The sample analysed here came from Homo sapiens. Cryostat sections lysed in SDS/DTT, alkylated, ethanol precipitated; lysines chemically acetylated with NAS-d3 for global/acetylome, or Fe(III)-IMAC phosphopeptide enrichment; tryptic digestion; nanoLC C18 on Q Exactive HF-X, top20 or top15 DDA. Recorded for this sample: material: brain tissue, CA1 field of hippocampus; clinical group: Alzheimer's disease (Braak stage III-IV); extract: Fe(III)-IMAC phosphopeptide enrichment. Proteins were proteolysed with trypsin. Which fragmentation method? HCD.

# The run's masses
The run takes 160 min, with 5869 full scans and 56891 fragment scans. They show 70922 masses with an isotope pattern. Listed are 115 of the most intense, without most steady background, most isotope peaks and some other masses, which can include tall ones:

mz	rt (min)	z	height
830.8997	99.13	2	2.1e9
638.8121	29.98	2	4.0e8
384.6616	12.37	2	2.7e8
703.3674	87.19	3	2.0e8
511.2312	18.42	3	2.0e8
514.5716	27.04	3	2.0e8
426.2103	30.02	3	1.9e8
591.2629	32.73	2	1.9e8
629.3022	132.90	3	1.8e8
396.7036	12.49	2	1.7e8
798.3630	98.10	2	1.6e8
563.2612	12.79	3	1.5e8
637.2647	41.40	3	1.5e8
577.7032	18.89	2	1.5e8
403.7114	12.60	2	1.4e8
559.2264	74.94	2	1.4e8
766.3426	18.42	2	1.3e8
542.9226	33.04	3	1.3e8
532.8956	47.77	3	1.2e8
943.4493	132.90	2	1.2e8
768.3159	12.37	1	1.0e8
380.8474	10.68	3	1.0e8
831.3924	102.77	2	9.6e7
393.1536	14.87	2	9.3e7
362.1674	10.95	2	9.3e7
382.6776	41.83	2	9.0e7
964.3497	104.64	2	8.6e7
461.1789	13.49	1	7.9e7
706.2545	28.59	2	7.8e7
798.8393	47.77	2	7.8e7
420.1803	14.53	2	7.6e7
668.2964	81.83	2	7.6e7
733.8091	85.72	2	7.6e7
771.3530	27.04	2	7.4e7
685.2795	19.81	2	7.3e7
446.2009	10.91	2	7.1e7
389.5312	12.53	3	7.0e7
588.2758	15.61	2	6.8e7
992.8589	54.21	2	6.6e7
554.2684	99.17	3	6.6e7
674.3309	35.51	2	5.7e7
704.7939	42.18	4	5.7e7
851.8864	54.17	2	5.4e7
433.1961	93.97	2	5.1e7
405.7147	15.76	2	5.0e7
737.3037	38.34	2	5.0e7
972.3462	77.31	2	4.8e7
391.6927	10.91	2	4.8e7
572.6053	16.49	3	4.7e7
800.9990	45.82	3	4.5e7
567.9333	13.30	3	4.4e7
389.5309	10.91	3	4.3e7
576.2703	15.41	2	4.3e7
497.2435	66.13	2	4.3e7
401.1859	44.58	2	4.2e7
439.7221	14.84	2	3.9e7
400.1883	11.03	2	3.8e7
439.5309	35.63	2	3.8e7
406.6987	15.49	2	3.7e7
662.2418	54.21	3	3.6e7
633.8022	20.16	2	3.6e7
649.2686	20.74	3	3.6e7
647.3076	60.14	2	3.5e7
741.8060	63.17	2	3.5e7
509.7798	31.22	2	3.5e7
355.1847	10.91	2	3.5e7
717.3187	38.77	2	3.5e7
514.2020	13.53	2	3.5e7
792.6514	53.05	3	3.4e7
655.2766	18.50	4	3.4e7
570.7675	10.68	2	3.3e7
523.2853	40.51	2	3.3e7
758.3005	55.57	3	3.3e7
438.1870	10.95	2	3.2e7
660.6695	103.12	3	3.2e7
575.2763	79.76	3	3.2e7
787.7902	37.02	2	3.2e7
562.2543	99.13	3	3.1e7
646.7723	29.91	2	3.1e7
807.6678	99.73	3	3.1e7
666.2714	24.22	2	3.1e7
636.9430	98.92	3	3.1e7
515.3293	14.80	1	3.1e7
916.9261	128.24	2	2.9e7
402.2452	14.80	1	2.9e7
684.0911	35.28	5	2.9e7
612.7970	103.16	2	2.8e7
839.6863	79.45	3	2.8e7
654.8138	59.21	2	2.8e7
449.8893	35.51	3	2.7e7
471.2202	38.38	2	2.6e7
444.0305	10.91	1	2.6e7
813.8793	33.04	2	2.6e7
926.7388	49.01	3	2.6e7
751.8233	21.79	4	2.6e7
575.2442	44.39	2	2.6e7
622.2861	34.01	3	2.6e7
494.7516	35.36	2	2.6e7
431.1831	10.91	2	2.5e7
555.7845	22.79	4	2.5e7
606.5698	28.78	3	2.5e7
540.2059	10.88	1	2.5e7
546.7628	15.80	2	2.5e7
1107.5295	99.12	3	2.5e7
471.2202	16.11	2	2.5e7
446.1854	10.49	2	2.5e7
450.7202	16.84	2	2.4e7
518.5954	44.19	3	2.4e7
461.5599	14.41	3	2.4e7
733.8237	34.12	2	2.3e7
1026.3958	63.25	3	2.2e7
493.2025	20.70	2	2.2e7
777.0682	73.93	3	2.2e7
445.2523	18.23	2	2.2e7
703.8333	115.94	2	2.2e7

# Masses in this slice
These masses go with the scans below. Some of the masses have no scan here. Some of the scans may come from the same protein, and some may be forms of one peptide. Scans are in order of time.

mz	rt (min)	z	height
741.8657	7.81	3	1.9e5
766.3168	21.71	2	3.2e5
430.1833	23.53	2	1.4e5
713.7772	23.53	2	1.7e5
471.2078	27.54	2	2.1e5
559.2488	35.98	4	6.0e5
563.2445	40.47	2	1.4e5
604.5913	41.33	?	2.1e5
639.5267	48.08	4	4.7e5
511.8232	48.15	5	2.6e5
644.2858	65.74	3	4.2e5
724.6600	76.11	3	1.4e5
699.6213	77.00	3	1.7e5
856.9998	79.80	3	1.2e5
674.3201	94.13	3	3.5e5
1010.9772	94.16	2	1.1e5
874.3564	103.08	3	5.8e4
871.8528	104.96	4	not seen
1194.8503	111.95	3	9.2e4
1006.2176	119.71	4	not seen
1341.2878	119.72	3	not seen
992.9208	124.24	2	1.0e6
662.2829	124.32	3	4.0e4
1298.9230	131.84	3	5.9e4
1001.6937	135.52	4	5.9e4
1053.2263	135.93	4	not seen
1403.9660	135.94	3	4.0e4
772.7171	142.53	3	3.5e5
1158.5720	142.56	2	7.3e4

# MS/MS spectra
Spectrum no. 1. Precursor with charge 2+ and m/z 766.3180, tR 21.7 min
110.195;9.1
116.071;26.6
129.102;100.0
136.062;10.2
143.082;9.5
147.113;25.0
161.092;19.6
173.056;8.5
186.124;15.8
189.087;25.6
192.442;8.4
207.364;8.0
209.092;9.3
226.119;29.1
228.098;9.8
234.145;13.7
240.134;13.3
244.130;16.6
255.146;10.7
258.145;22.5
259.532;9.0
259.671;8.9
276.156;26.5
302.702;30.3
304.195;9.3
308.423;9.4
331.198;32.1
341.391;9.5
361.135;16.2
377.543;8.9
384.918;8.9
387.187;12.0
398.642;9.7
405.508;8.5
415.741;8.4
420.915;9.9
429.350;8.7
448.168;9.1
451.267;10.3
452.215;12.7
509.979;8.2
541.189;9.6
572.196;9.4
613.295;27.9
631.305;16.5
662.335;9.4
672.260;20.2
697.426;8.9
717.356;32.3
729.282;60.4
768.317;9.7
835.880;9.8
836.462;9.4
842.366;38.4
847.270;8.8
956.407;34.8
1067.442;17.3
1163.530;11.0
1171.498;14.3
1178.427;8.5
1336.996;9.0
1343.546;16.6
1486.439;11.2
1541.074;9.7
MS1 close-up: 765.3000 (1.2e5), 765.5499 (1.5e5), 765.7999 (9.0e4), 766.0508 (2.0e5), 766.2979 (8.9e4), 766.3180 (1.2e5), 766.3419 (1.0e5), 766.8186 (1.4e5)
Peak identities: 147.113 -> y1 +K; 234.145 -> y2 +S; 331.198 -> y3 +P; 672.260 -> y6 +SSS[Phospho]; 729.282 -> y7 +G; 842.366 -> y8 +L; 956.407 -> y9 +N; 1171.498 -> y11 +SQ; 1343.546 -> y13 +GD; 189.087 -> b2 +ST; 361.135 -> b4 +GD; 448.168 -> b5 +S; 129.102 -> y1-H2O; 631.305 -> y7-H3PO4; 1067.442 -> y10-NH3; 228.098 -> b3-H2O; 161.092 -> a2; 240.134 -> internal-LGS-H2O; 258.145 -> internal-LGS
Plausible peptides:
* STGDSQNLGSSS[Phospho]PSK (fair, 80%)
* STGDSQNLGSS[Phospho]SPSK (speculative, 15%)
* STGDSQNLGS[Phospho]SSPSK (speculative, 5%)
The site of the modification is ambiguous.
Protein: Growth arrest-specific protein 7 (GAS7, O60861)

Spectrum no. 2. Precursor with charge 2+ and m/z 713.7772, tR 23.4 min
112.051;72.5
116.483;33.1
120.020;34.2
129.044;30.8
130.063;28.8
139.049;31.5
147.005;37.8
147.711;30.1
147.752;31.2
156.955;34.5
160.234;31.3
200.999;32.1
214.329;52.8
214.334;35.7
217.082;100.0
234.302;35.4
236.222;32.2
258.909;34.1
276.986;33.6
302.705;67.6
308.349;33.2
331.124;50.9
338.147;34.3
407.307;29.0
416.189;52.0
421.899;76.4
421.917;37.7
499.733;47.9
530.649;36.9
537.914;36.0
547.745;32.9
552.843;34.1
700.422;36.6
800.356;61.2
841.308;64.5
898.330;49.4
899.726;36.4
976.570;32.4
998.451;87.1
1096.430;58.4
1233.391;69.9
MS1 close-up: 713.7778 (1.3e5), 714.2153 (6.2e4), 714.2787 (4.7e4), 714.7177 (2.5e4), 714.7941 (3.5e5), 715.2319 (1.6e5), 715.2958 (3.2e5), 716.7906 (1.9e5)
Peak identities: 841.308 -> y7; 898.330 -> y8 +G; 1096.430 -> y10 +PT; 217.082 -> b2 +SE; 331.124 -> b3 +N; 416.189 -> y4-H3PO4; 800.356 -> y8-H3PO4; 998.451 -> y10-H3PO4; 499.733 -> y10-H3PO4++
Plausible peptides:
* SENPTGPTEGS[Phospho]DR (good, 90%)
Protein: Lysophosphatidic acid receptor 1 (LPAR1, Q92633)

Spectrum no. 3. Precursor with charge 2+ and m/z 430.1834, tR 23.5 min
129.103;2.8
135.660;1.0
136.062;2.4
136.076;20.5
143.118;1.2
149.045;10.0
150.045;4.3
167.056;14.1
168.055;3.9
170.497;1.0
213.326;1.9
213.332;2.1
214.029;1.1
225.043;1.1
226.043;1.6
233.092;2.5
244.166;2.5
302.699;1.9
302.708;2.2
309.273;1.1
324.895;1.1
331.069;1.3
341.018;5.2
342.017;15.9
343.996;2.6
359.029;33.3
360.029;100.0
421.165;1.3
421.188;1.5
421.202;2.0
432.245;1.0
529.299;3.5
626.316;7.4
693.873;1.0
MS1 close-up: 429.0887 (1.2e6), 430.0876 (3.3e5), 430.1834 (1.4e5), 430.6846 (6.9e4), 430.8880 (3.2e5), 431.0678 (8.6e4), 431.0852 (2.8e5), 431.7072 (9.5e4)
Peak identities: 244.166 -> y2 +PK; 432.245 -> y4 +TS; 529.299 -> y5 +P; 331.069 -> b2 +YS[Phospho]; 129.103 -> y1-H2O; 233.092 -> b2-H3PO4; 136.076 -> immonium Y
Plausible peptides:
* YS[Phospho]PTSPK (good, 90%)
Protein: DNA-directed RNA polymerase II subunit RPB1 (POLR2A, P24928)

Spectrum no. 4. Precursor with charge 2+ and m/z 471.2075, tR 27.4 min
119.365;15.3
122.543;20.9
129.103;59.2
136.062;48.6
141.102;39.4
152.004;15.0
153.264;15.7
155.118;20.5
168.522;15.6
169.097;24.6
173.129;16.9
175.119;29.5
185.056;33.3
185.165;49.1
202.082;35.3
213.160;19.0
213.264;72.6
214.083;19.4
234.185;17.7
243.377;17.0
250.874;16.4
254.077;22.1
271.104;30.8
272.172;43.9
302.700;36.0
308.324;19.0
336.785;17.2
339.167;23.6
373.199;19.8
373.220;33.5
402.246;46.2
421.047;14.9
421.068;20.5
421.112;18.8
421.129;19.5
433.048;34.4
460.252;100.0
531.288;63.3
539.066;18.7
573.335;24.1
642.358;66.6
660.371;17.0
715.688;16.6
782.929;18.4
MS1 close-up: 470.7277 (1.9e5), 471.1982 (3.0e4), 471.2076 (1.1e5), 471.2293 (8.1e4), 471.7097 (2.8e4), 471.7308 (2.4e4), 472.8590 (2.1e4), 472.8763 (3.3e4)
Peak identities: 175.119 -> y1 +R; 272.172 -> y2 +P; 373.220 -> y3 +T; 460.252 -> y4 +S; 573.335 -> y5 +L; 202.082 -> b2 +SN; 642.358 -> y6-H3PO4; 185.056 -> b2-NH3; 271.104 -> b3-H3PO4
Plausible peptides:
* SNS[Phospho]LSTPR (firm, 98%)
Protein: Centrosomal protein of 170 kDa protein B (CEP170B, Q9Y4F5)

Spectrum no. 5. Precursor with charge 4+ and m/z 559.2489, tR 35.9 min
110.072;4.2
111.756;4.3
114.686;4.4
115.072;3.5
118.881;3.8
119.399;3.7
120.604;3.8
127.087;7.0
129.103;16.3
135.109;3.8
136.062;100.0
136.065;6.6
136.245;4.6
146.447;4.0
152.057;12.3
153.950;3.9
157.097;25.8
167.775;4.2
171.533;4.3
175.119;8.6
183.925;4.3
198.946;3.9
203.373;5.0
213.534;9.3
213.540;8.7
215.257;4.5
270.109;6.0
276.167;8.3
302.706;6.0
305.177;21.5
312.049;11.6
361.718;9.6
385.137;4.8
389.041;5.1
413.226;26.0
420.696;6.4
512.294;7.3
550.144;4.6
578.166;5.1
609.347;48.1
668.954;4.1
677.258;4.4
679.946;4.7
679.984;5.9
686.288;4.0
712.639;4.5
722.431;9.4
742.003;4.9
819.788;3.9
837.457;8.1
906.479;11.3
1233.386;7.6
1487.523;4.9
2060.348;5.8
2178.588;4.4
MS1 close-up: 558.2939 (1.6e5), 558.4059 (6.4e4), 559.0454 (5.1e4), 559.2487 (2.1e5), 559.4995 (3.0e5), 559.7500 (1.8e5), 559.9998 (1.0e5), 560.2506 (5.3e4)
Peak identities: 175.119 -> y1 +R; 276.167 -> y2 +T; 413.226 -> y3 +H; 512.294 -> y4 +V; 609.347 -> y5 +P; 305.177 -> y5++; 722.431 -> y6 +L; 361.718 -> y6++; 837.457 -> y7 +D; 157.097 -> b2 +VG; 906.479 -> y8-H3PO4; 129.103 -> a2; 270.109 -> internal-PGD; 385.137 -> internal-PGDD; 110.072 -> immonium H
Plausible peptides:
* VGPGDDRHS[Phospho]TKS[Phospho]DLPVHTR (tentative, 60%)
* VGPGDDRHST[Phospho]KS[Phospho]DLPVHTR (speculative, 30%)
* VGPGDDRHS[Phospho]T[Phospho]KSDLPVHTR (speculative, 10%)
The site of the modification is ambiguous.
Protein: Centrosomal protein of 170 kDa protein B (CEP170B, Q9Y4F5)

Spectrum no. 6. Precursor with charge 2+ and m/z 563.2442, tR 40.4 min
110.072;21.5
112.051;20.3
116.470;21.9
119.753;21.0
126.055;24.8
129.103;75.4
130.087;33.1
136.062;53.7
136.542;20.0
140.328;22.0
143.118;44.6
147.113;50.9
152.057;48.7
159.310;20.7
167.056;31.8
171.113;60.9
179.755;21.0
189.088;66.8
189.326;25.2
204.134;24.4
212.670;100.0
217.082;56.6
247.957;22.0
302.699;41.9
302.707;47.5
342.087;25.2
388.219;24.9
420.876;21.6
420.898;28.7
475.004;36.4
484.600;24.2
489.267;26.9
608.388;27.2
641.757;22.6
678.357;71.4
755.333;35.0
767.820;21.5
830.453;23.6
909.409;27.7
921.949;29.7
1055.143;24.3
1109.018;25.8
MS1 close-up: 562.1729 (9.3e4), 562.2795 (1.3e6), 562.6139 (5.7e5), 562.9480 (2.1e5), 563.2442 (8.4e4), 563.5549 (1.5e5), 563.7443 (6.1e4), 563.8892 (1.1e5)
Peak identities: 147.113 -> y1 +K; 204.134 -> y2 +G; 388.219 -> y4 +PS; 755.333 -> y7 +SLS[Phospho]; 909.409 -> y9 +GP; 217.082 -> b2 +SE; 129.103 -> y1-H2O; 130.087 -> y1-NH3; 189.088 -> a2
Plausible peptides:
* SEGPSLS[Phospho]PSGK (fair, 70%)
* SEGPS[Phospho]LSPSGK (speculative, 30%)
The site of the modification is ambiguous.
Protein: Uncharacterized protein C17orf100 (C17orf100, A8MU93)

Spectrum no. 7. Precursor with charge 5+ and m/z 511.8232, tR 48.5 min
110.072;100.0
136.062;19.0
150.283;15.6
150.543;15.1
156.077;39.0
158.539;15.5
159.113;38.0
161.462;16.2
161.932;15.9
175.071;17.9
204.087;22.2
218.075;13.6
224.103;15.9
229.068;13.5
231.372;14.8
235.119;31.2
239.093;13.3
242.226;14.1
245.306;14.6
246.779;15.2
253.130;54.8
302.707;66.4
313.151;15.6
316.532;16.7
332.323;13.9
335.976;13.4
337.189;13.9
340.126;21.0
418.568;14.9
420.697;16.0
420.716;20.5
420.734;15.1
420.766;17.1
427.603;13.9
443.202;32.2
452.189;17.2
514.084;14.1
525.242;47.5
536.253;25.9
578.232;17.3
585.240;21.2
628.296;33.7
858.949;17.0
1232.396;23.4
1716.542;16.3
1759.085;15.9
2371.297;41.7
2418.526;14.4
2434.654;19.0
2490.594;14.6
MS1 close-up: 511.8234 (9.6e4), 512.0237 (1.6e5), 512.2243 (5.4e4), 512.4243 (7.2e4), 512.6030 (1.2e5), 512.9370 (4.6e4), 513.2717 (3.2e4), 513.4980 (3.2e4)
Peak identities: 156.077 -> y1 +H; 253.130 -> y2 +P; 525.242 -> y5 +GSQ; 585.240 -> y11++; 340.126 -> b3 +DSH; 239.093 -> b4++ +H; 578.232 -> b5 +T; 628.296 -> b11++; 235.119 -> y2-H2O; 443.202 -> y9-H3PO4++; 536.253 -> y11-H3PO4++; 175.071 -> a2; 313.151 -> internal-SQP; 452.189 -> internal-HQEG; 110.072 -> immonium H
Plausible peptides:
* DSHHTLLHQEGMSVGS[Phospho]PHGSQPH (good, 90%)
Protein: DmX-like protein 2 (DMXL2, Q8TDJ6)

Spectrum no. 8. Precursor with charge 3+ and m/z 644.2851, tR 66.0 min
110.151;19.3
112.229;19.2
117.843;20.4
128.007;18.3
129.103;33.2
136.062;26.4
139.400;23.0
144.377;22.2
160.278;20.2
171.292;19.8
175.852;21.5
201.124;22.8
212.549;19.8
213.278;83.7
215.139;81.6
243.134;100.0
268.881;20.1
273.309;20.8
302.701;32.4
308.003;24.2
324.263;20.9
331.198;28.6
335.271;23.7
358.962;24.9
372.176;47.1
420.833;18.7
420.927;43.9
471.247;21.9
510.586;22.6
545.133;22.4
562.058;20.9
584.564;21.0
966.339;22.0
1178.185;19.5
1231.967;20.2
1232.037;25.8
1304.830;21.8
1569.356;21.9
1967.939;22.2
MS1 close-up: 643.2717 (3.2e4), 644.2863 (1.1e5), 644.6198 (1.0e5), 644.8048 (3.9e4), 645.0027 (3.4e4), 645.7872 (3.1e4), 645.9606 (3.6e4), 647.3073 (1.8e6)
Peak identities: 331.198 -> y3 +PSK; 243.134 -> b2 +IE; 372.176 -> b3 +E; 471.247 -> b4 +V; 129.103 -> y1-H2O; 215.139 -> a2
Plausible peptides:
* IEEVLSPEGS[Phospho]PSKS[Phospho]PSK (speculative, 35%)
* IEEVLS[Phospho]PEGSPSKS[Phospho]PSK (speculative, 20%)
* IEEVLS[Phospho]PEGS[Phospho]PSKSPSK (speculative, 10%)
* IEEVLSPEGSPS[Phospho]KS[Phospho]PSK (speculative, 10%)
The site of the modification is ambiguous.
Protein: Gamma-adducin (ADD3, Q9UEY8), if the peptide is right

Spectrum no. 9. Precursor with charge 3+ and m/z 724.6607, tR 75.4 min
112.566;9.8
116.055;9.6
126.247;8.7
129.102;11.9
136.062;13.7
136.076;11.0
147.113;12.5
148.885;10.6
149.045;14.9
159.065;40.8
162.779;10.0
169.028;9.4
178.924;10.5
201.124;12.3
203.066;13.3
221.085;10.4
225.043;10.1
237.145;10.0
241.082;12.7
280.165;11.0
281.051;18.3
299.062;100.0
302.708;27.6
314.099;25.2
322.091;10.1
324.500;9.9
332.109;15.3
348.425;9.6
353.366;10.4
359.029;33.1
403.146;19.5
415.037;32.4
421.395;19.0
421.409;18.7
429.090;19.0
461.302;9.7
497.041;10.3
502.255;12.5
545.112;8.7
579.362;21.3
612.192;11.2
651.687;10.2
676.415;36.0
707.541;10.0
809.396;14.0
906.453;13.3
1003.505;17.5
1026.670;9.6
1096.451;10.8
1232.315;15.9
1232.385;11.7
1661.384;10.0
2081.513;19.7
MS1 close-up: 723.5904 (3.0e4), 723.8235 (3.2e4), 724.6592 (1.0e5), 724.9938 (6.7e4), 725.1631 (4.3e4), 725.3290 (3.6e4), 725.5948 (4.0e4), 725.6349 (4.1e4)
Peak identities: 147.113 -> y1 +K; 809.396 -> y7; 906.453 -> y8 +P; 1003.505 -> y9 +P; 502.255 -> y9++; 332.109 -> b3 +[Acetyl]-SSD; 403.146 -> b4 +A; 129.102 -> y1-H2O; 314.099 -> b3-H2O
Plausible peptides:
* [Acetyl]-SSDASQGVITT[Phospho]PPPPSM[Oxidation]PHK (tentative, 60%)
* [Acetyl]-SSDASQGVIT[Phospho]TPPPPSM[Oxidation]PHK (speculative, 20%)
The site of the modification is ambiguous.
Protein: Gamma-adducin (ADD3, Q9UEY8)

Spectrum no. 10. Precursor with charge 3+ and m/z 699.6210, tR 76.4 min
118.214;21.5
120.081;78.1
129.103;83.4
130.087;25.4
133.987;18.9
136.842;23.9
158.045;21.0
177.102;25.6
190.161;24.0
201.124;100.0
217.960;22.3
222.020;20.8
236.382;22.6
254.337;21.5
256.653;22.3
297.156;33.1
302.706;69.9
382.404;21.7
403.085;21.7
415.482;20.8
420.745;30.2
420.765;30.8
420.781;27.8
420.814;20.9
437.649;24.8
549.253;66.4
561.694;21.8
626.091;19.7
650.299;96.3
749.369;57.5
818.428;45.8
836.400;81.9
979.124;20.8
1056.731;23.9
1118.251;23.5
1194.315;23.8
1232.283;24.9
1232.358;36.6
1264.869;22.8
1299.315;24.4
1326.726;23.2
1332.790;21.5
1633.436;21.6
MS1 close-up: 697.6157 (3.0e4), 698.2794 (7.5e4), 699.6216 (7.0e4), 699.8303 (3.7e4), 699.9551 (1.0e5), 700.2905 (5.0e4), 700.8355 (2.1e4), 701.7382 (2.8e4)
Peak identities: nothing assigned
Plausible peptides: not identified

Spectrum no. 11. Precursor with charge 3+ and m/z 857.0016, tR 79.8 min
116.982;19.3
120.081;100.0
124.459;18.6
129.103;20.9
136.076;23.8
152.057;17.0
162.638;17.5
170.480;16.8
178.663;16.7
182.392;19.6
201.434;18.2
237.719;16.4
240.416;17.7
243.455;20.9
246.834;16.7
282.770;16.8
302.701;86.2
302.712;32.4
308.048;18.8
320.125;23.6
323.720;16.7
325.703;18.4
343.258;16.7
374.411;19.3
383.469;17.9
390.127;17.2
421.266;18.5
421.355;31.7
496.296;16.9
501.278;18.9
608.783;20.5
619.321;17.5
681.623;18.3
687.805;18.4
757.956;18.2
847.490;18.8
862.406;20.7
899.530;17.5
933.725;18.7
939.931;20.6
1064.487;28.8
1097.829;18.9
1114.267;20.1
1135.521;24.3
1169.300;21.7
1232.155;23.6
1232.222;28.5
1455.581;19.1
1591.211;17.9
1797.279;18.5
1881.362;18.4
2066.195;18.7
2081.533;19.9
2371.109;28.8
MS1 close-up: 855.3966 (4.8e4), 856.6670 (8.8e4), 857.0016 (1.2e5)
Peak identities: 619.321 -> y5; 862.406 -> y7 +QD; 1064.487 -> y9 +AM; 1135.521 -> y10 +A; 320.125 -> b3 +FGD; 129.103 -> y1-H2O; 120.081 -> immonium F
Plausible peptides:
* FGDTEADSS[Phospho]NAEEAAMQDHSTFK at M+1 (speculative, 25%)
* FGDTEADS[Phospho]SNAEEAAMQDHSTFK at M+1 (speculative, 25%)
* FGDT[Phospho]EADSSNAEEAAMQDHSTFK at M+1 (speculative, 10%)
The site of the modification is ambiguous.
Protein: DmX-like protein 2 (DMXL2, Q8TDJ6), if the peptide is right

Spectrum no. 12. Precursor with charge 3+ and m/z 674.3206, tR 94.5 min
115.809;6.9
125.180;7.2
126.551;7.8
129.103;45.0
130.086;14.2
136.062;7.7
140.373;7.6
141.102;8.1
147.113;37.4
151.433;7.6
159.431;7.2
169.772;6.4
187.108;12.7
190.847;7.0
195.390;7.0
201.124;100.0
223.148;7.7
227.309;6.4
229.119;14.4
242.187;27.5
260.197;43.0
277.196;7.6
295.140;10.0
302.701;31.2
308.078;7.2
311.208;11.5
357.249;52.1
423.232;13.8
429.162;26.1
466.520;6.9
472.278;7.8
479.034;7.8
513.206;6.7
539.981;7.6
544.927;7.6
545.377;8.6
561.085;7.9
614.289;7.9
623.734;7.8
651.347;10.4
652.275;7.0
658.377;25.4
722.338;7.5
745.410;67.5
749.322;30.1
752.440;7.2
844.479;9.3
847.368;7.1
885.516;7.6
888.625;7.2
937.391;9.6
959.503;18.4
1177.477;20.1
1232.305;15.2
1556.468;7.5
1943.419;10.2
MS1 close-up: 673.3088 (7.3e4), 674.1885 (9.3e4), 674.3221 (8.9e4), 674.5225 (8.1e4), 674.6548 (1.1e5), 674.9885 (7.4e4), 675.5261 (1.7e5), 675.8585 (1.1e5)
Peak identities: 147.113 -> y1 +K; 260.197 -> y2 +L; 357.249 -> y3 +P; 472.278 -> y4 +D; 658.377 -> y6 +SV; 745.410 -> y7 +S; 844.479 -> y8 +V; 959.503 -> y9 +D; 242.187 -> b2 +KL; 749.322 -> b6; 1177.477 -> b10; 129.103 -> y1-H2O; 130.086 -> y1-NH3; 311.208 -> b3-H3PO4; 651.347 -> b6-H3PO4; 187.108 -> internal-VS; 429.162 -> internal-DPSE
Plausible peptides:
* KLS[Phospho]PQDPSEDVSSVDPLK (firm, 99%)
Protein: HCLS1-binding protein 3 (HS1BP3, Q53T59)

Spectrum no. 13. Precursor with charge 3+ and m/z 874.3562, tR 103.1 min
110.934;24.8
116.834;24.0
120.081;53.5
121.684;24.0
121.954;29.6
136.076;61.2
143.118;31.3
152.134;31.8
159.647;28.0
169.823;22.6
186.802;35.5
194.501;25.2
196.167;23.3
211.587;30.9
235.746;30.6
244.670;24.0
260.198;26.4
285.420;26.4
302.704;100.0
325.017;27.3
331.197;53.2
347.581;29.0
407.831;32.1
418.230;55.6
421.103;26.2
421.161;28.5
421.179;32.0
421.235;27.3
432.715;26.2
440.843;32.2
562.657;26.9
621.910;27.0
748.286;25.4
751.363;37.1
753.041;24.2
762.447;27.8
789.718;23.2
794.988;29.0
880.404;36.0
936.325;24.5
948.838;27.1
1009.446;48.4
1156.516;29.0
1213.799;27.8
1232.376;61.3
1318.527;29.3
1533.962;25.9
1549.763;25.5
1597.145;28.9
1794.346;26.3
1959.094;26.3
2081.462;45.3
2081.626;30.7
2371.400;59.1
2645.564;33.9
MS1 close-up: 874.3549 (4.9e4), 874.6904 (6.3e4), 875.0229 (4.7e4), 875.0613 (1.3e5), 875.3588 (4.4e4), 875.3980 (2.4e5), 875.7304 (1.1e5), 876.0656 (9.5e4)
Peak identities: 331.197 -> y3 +PSK; 418.230 -> y4 +S; 751.363 -> y7 +GFE; 880.404 -> y8 +E; 1009.446 -> y9 +E; 1156.516 -> y10 +F; 120.081 -> immonium F
Plausible peptides:
* S[Phospho]SASHASDPTTDDIFEEGFESPSK (speculative, 30%)
* SSASHAS[Phospho]DPTTDDIFEEGFESPSK (speculative, 25%)
* SS[Phospho]ASHASDPTTDDIFEEGFESPSK (speculative, 10%)
* SSAS[Phospho]HASDPTTDDIFEEGFESPSK (speculative, 10%)
The site of the modification is ambiguous.
Protein: Disabled homolog 1 (DAB1, O75553)

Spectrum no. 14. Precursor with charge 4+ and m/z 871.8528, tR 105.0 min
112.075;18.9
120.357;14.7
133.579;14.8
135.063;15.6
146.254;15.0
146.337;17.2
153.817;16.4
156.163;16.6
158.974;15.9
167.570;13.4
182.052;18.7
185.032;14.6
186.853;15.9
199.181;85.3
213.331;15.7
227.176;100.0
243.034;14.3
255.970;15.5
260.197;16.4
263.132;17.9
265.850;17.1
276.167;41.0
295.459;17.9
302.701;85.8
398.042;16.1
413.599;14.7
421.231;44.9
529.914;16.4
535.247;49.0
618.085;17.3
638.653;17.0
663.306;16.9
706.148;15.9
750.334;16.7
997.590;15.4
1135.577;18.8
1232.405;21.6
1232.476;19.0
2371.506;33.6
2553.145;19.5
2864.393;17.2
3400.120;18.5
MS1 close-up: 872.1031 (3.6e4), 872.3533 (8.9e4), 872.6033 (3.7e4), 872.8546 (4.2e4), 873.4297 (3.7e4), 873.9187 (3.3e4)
Peak identities: 276.167 -> y2 +TR; 535.247 -> y5 +GSD; 663.306 -> y6 +Q; 750.334 -> y7 +S; 227.176 -> b2 +LL; 199.181 -> a2
Plausible peptides:
* LLT[Phospho]PDEIKQS[Phospho]PDEFC[Carbamidomethyl]HSDFEDASQGSDTR (speculative, 25%)
* LLTPDEIKQS[Phospho]PDEFC[Carbamidomethyl]HS[Phospho]DFEDASQGSDTR (speculative, 20%)
* LLT[Phospho]PDEIKQSPDEFC[Carbamidomethyl]HS[Phospho]DFEDASQGSDTR (speculative, 10%)
The site of the modification is ambiguous.
Protein: BTB/POZ domain-containing protein KCTD16 (KCTD16, Q68DU8), if the peptide is right

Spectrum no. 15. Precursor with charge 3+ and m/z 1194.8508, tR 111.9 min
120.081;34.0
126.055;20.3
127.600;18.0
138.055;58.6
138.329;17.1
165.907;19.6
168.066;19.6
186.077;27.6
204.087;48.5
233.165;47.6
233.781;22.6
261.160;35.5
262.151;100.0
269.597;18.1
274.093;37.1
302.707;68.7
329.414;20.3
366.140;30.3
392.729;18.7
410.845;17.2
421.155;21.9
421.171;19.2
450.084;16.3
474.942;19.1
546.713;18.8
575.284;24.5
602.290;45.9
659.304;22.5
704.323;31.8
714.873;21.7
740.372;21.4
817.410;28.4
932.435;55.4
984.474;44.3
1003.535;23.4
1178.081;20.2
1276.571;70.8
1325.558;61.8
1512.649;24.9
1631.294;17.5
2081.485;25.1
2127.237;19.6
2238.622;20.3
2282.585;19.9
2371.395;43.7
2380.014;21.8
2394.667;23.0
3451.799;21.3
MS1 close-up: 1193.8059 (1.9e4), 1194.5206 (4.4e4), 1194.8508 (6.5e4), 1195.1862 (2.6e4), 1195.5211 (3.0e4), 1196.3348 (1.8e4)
Peak identities: 262.151 -> y2 +SR; 602.290 -> y5 +PQD; 984.474 -> y9; 261.160 -> b2 +LF; 575.284 -> b5 +GQE; 704.323 -> b6 +E; 817.410 -> b7 +L; 932.435 -> b8 +D; 233.165 -> a2; 120.081 -> immonium F
Plausible peptides:
* LFGQEELDPDSLSDASGS[Phospho]DGGRGPEPGVEPQDSR at M+2 (speculative, 20%)
* LFGQEELDPDSLS[Phospho]DASGSDGGRGPEPGVEPQDSR at M+2 (speculative, 15%)
* LFGQEELDPDS[Phospho]LSDASGSDGGRGPEPGVEPQDSR at M+2 (speculative, 15%)
* LFGQEELDPDSLSDAS[Phospho]GSDGGRGPEPGVEPQDSR at M+2 (speculative, 10%)
The site of the modification is ambiguous.
Protein: Centrosomal protein of 170 kDa protein B (CEP170B, Q9Y4F5), if the peptide is right

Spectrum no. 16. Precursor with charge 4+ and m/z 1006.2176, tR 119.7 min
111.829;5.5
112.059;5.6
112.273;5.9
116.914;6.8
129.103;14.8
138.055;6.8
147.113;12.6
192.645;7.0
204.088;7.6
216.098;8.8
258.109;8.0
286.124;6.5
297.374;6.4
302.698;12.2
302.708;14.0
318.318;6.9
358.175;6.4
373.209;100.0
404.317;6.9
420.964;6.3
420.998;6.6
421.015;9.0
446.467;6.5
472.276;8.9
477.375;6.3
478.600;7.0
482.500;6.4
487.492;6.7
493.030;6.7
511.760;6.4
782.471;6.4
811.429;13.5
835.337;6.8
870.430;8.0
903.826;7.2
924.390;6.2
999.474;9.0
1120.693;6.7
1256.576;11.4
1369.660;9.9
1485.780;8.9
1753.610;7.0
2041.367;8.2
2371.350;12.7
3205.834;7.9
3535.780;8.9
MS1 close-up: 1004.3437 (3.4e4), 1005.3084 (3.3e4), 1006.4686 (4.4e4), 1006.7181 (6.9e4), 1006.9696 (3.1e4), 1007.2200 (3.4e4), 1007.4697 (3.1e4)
Peak identities: 147.113 -> y1 +K; 373.209 -> y3 +PE; 472.276 -> y4 +V; 811.429 -> y7 +PQN; 870.430 -> b8; 999.474 -> b9 +E; 1256.576 -> b11 +QE; 1369.660 -> b12 +L; 129.103 -> y1-H2O; 358.175 -> internal-QTQ
Plausible peptides:
* KQQGLEDAEQELLSDDASSVSQIQSQTQS[Phospho]PQNVPEK (speculative, 35%)
* KQQGLEDAEQELLSDDASSVSQIQS[Phospho]QTQSPQNVPEK (speculative, 5%)
The site of the modification is ambiguous.
Protein: Gamma-adducin (ADD3, Q9UEY8), if the peptide is right

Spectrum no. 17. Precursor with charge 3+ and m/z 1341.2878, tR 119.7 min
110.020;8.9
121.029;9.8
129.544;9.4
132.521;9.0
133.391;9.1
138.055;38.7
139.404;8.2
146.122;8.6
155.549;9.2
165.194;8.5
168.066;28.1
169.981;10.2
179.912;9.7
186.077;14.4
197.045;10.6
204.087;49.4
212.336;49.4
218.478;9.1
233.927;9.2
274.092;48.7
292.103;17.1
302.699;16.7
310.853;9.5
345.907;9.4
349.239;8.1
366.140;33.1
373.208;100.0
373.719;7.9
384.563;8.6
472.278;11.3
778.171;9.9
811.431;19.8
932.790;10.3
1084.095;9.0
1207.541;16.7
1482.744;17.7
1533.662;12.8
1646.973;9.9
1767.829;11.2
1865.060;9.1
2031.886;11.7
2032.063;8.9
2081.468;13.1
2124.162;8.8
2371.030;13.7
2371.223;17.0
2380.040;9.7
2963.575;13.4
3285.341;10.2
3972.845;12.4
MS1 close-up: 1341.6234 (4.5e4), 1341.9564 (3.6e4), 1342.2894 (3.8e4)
Peak identities: 373.208 -> y3 +PEK; 472.278 -> y4 +V; 811.431 -> y7 +PQN; 1207.541 -> y10 +TQS[Phospho]; 1482.744 -> b13; 1533.662 -> y13-NH3
Plausible peptides:
* KQQGLEDAEQELLSDDASSVSQIQSQTQS[Phospho]PQNVPEK (tentative, 55%)
Protein: Gamma-adducin (ADD3, Q9UEY8), if the peptide is right

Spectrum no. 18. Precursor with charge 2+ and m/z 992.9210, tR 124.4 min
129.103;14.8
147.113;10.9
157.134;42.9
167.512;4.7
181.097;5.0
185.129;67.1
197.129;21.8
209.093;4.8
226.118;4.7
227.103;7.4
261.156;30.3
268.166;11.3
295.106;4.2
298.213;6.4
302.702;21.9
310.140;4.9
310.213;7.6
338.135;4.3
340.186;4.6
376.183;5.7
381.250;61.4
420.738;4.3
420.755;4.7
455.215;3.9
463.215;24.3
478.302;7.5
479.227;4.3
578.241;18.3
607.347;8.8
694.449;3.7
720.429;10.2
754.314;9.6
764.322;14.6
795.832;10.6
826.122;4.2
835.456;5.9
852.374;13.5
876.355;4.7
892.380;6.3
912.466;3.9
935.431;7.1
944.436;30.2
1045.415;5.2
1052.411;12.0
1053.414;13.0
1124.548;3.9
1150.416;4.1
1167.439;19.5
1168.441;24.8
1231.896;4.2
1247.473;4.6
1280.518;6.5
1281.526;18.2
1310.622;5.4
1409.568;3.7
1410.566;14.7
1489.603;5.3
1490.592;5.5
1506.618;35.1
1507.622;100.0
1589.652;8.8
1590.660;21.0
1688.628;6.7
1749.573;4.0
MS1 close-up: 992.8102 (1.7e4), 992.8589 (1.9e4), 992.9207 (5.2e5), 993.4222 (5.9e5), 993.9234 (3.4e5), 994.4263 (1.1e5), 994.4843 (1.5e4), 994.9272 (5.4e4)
Peak identities: 147.113 -> y1 +K; 261.156 -> y2 +N; 376.183 -> y3 +D; 463.215 -> y4 +S; 578.241 -> y5 +D; 764.322 -> y6 +W; 892.380 -> y7 +Q; 1052.411 -> y8 +C[Carbamidomethyl]; 1167.439 -> y9 +D; 1280.518 -> y10 +L; 1409.568 -> y11 +E; 1506.618 -> y12 +P; 185.129 -> b2 +AL; 298.213 -> b3 +L; 479.227 -> b4 +T[Phospho]; 129.103 -> y1-H2O; 1150.416 -> y9-NH3; 1489.603 -> y12-NH3; 1589.652 -> y13-H3PO4; 381.250 -> b4-H3PO4; 478.302 -> b5-H3PO4; 607.347 -> b6-H3PO4; 720.429 -> b7-H3PO4; 835.456 -> b8-H3PO4; 157.134 -> a2; 209.093 -> internal-PE-H2O; 227.103 -> internal-PE; 295.106 -> internal-LT[Phospho]; 340.186 -> internal-PEL; 455.215 -> internal-PELD; 1053.414 -> y8 isotope; 1168.441 -> y9 isotope
Plausible peptides:
* ALLT[Phospho]PELDC[Carbamidomethyl]QWDSDNK (firm, 99%)
Protein: DmX-like protein 2 (DMXL2, Q8TDJ6)

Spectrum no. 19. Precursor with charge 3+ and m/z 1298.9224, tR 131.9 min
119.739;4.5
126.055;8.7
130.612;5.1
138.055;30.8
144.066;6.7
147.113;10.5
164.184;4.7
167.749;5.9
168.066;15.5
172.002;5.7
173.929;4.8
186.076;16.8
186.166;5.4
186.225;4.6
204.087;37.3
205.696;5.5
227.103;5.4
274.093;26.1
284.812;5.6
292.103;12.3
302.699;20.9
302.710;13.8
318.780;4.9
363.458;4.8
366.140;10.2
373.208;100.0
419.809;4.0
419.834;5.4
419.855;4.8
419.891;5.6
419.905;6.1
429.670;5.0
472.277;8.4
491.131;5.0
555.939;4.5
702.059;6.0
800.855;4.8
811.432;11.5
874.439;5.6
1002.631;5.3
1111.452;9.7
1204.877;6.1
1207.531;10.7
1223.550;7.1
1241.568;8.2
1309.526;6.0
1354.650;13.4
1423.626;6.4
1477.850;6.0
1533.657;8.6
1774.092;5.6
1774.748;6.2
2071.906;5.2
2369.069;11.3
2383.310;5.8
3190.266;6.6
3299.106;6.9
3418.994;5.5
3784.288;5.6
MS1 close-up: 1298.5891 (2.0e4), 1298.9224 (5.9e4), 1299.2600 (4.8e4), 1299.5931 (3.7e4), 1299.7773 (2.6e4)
Peak identities: 147.113 -> y1 +K; 373.208 -> y3 +PE; 472.277 -> y4 +V; 811.432 -> y7 +PQN; 1207.531 -> y10 +TQS[Phospho]; 1241.568 -> b11; 1354.650 -> b12 +L; 1533.657 -> y13-NH3; 1111.452 -> b10-NH3; 1223.550 -> b11-H2O
Plausible peptides:
* QQGLEDAEQELLSDDASSVSQIQSQTQS[Phospho]PQNVPEK at M+1 (tentative, 55%)
Protein: Gamma-adducin (ADD3, Q9UEY8), if the peptide is right

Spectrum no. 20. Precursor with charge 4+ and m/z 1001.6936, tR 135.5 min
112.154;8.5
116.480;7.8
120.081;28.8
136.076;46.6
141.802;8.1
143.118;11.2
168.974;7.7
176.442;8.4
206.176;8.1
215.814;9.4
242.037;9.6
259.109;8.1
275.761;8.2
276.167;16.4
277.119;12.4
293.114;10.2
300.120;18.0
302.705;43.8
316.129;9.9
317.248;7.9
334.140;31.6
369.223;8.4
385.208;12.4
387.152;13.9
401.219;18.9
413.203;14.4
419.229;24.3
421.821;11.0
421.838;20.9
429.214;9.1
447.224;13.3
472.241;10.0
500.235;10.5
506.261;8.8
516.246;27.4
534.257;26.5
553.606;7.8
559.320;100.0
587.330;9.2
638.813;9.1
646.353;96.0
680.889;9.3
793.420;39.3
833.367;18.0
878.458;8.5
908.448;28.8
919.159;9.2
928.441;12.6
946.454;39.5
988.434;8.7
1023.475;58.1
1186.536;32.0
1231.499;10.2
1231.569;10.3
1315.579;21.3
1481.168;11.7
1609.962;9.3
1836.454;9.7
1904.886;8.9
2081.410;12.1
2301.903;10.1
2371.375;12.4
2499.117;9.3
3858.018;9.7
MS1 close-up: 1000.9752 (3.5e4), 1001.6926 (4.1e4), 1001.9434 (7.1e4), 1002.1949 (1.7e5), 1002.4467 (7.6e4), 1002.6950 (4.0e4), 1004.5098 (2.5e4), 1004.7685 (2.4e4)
Peak identities: 276.167 -> y2 +TR; 559.320 -> y5 +PSV; 646.353 -> y6 +S; 793.420 -> y7 +F; 908.448 -> y8 +D; 1023.475 -> y9 +D; 1186.536 -> y10 +Y; 1315.579 -> y11 +E; 1231.569 -> y22++; 277.119 -> b2 +EF; 334.140 -> b3 +G; 447.224 -> b4 +I; 534.257 -> b5 +S; 833.367 -> b8 +PSD; 946.454 -> b9 +I; 259.109 -> b2-H2O; 316.129 -> b3-H2O; 429.214 -> b4-H2O; 516.246 -> b5-H2O; 928.441 -> b9-H2O; 419.229 -> a4; 506.261 -> a5; 293.114 -> internal-YE; 300.120 -> internal-PSD; 385.208 -> internal-ISPS; 387.152 -> internal-SPSD; 413.203 -> internal-PSDI; 120.081 -> immonium F; 136.076 -> immonium Y
Plausible peptides:
* EFGISPSDIPFS[Phospho]QGSGSRPDLSPSYEYDDFSPSVTR (tentative, 55%)
* EFGISPSDIPFSQGSGSRPDLS[Phospho]PSYEYDDFSPSVTR (speculative, 20%)
* EFGISPSDIPFSQGS[Phospho]GSRPDLSPSYEYDDFSPSVTR (speculative, 5%)
* EFGISPSDIPFSQGSGS[Phospho]RPDLSPSYEYDDFSPSVTR (speculative, 5%)
The site of the modification is ambiguous.
Protein: Isoform 4 of Kinesin-like protein KIF2A (KIF2A, O00139-4)

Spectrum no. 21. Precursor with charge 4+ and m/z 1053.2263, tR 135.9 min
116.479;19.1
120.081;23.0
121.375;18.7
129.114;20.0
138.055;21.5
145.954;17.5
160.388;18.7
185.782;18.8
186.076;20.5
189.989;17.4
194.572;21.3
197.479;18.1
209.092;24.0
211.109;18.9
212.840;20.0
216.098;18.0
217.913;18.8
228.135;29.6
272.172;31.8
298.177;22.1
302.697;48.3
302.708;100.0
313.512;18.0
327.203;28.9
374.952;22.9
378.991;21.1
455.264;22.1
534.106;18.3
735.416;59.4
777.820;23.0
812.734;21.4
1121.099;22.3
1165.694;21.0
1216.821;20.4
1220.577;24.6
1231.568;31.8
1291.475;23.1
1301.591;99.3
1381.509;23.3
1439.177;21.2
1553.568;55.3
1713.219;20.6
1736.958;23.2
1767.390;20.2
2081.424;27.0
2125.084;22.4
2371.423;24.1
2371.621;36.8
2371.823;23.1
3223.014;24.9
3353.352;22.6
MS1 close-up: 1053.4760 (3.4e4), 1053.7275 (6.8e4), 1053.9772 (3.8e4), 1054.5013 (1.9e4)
Peak identities: 272.172 -> y2 +PR; 735.416 -> y7; 1301.591 -> y12; 327.203 -> b4; 455.264 -> b5 +Q; 1291.475 -> b12; 1553.568 -> b14 +FD; 228.135 -> internal-GVA; 298.177 -> internal-TPV; 120.081 -> immonium F; 129.114 -> immonium R
Plausible peptides:
* VGVAQDTDDC[Carbamidomethyl]DDFDISQLNLTPVTSTTPSTNS[Phospho]PPTPAPR (tentative, 45%)
* VGVAQDTDDC[Carbamidomethyl]DDFDISQLNLTPVTSTTPST[Phospho]NSPPTPAPR (speculative, 5%)
The site of the modification is ambiguous.
Protein: Disabled homolog 1 (DAB1, O75553), if the peptide is right

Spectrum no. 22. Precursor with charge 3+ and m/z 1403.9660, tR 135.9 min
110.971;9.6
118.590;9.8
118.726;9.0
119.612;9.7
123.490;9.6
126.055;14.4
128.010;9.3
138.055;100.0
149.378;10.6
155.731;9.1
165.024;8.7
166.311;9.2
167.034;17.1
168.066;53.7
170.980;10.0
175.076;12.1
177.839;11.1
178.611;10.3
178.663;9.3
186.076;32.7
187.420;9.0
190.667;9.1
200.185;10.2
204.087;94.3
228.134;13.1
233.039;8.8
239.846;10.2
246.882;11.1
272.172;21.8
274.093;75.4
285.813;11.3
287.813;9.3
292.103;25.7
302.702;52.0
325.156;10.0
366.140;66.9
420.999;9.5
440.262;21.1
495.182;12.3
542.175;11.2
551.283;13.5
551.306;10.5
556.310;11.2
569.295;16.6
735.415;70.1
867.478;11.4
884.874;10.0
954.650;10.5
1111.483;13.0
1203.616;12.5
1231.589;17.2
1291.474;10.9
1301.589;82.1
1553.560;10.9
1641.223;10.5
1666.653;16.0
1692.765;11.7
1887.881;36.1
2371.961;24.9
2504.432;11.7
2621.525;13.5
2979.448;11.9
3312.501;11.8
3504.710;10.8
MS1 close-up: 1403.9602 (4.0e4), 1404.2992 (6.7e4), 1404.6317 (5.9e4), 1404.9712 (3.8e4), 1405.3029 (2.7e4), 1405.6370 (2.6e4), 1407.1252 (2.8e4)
Peak identities: 272.172 -> y2 +PR; 440.262 -> y4 +PA; 735.415 -> y7 +PPT; 1301.589 -> y12; 1887.881 -> y18; 1291.474 -> b12; 1553.560 -> b14 +FD; 1666.653 -> b15 +I; 1203.616 -> y12-H3PO4; 228.134 -> internal-GVA
Plausible peptides:
* VGVAQDTDDC[Carbamidomethyl]DDFDISQLNLTPVTSTTPSTNS[Phospho]PPTPAPR (tentative, 50%)
* VGVAQDTDDC[Carbamidomethyl]DDFDISQLNLTPVTSTTPST[Phospho]NSPPTPAPR (speculative, 5%)
The site of the modification is ambiguous.
Protein: Disabled homolog 1 (DAB1, O75553), if the peptide is right

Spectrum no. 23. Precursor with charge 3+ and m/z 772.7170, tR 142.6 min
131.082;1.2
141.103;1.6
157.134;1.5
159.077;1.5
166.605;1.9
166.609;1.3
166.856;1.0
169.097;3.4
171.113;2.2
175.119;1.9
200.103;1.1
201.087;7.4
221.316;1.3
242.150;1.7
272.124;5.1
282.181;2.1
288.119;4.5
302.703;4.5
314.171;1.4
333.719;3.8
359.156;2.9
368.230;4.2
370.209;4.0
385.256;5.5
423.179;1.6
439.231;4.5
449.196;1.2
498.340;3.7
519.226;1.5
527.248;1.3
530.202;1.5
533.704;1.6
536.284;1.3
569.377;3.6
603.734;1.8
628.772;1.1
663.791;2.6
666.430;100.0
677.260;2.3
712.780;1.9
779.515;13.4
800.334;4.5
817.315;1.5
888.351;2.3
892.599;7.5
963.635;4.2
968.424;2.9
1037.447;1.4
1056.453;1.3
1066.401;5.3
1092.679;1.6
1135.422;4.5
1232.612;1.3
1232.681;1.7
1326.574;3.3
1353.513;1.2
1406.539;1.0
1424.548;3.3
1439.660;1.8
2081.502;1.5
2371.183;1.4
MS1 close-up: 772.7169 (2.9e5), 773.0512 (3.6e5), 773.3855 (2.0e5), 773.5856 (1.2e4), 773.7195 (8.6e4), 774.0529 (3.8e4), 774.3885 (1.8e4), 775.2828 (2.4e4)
Peak identities: 175.119 -> y1 +R; 385.256 -> y3 +PL; 498.340 -> y4 +L; 569.377 -> y5 +A; 666.430 -> y6 +P; 333.719 -> y6++; 779.515 -> y7 +L; 892.599 -> y8 +L; 963.635 -> y9 +A; 1092.679 -> y10 +E; 171.113 -> b2 +VA; 242.150 -> b3 +A; 370.209 -> b4 +Q; 1066.401 -> b10; 1353.513 -> b13 +SAE; 1424.548 -> b14 +A; 368.230 -> y3-NH3; 439.231 -> b5-H3PO4; 536.284 -> b6-H3PO4; 800.334 -> b8-H3PO4; 968.424 -> b10-H3PO4; 1135.422 -> b11-H2O; 1326.574 -> b14-H3PO4; 1406.539 -> b14-H2O; 1439.660 -> b15-H3PO4; 131.082 -> internal-AS-CO; 141.103 -> internal-PA-CO; 159.077 -> internal-AS; 169.097 -> internal-PA; 200.103 -> internal-AQ; 201.087 -> internal-AE; 272.124 -> internal-AEA; 282.181 -> internal-LPA; 288.119 -> internal-SAE; 314.171 -> internal-EAL; 359.156 -> internal-ASAE; 527.248 -> internal-PASAEA; 530.202 -> internal-PPS[Phospho]PA
Plausible peptides:
* VAAQS[Phospho]PPS[Phospho]PASAEALLPALPLR (firm, 99%)
Protein: Centrosomal protein of 170 kDa protein B (CEP170B, Q9Y4F5)

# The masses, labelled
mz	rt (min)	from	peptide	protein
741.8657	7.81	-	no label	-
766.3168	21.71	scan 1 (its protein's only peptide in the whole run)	STGDSQNLGSSS[Phospho]PSK (site uncertain)	GAS7 (rests on one peptide)
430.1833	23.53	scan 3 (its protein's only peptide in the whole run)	YS[Phospho]PTSPK	POLR2A (rests on one peptide)
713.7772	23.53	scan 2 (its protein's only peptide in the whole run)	SENPTGPTEGS[Phospho]DR	LPAR1 (rests on one peptide)
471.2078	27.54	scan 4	SNS[Phospho]LSTPR	CEP170B
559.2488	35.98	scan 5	VGPGDDRHS[Phospho]TKS[Phospho]DLPVHTR (site uncertain)	CEP170B
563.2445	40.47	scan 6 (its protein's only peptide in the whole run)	SEGPSLS[Phospho]PSGK (site uncertain)	C17orf100 (rests on one peptide)
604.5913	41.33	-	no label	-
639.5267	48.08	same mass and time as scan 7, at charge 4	DSHHTLLHQEGMSVGS[Phospho]PHGSQPH	DMXL2
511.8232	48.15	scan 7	DSHHTLLHQEGMSVGS[Phospho]PHGSQPH	DMXL2
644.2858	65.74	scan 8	IEEVLSPEGS[Phospho]PSKS[Phospho]PSK (only a guess)	ADD3, if the peptide is right
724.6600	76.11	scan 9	[Acetyl]-SSDASQGVITT[Phospho]PPPPSM[Oxidation]PHK (site uncertain)	ADD3
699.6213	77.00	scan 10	no label	-
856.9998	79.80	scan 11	FGDTEADSS[Phospho]NAEEAAMQDHSTFK at M+1 (only a guess)	DMXL2, if the peptide is right
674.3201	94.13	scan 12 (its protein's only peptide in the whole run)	KLS[Phospho]PQDPSEDVSSVDPLK	HS1BP3 (rests on one peptide)
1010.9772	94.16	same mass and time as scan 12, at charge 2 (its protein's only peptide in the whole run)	KLS[Phospho]PQDPSEDVSSVDPLK	HS1BP3 (rests on one peptide)
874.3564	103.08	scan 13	S[Phospho]SASHASDPTTDDIFEEGFESPSK (site uncertain)	DAB1
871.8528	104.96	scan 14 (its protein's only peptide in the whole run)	LLT[Phospho]PDEIKQS[Phospho]PDEFC[Carbamidomethyl]HSDFEDASQGSDTR (only a guess)	KCTD16, if the peptide is right (rests on one peptide)
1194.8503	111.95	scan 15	LFGQEELDPDSLSDASGS[Phospho]DGGRGPEPGVEPQDSR at M+2 (only a guess)	CEP170B, if the peptide is right
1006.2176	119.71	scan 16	KQQGLEDAEQELLSDDASSVSQIQSQTQS[Phospho]PQNVPEK (only a guess)	ADD3, if the peptide is right
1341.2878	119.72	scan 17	KQQGLEDAEQELLSDDASSVSQIQSQTQS[Phospho]PQNVPEK (uncertain)	ADD3, if the peptide is right
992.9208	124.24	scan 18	ALLT[Phospho]PELDC[Carbamidomethyl]QWDSDNK	DMXL2
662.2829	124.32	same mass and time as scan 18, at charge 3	ALLT[Phospho]PELDC[Carbamidomethyl]QWDSDNK	DMXL2
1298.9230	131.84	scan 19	QQGLEDAEQELLSDDASSVSQIQSQTQS[Phospho]PQNVPEK at M+1 (uncertain)	ADD3, if the peptide is right
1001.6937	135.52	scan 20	EFGISPSDIPFS[Phospho]QGSGSRPDLSPSYEYDDFSPSVTR (site uncertain)	KIF2A
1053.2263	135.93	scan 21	VGVAQDTDDC[Carbamidomethyl]DDFDISQLNLTPVTSTTPSTNS[Phospho]PPTPAPR (only a guess)	DAB1, if the peptide is right
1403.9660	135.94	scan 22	VGVAQDTDDC[Carbamidomethyl]DDFDISQLNLTPVTSTTPSTNS[Phospho]PPTPAPR (only a guess)	DAB1, if the peptide is right
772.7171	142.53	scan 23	VAAQS[Phospho]PPS[Phospho]PASAEALLPALPLR	CEP170B
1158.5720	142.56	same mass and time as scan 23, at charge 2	VAAQS[Phospho]PPS[Phospho]PASAEALLPALPLR	CEP170B

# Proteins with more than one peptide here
- Scans 4, 5 and 23: 3 peptides of Centrosomal protein of 170 kDa protein B (CEP170B, Q9Y4F5). These scans cover residues 329-347, 1112-1119 and 1541-1562 of its 1589 residues. Scan 15 may belong here too.
- Scans 7 and 18: 2 peptides of DmX-like protein 2 (DMXL2, Q8TDJ6). These scans cover residues 573-595 and 673-688 of its 3036 residues. Scan 11 may belong here too.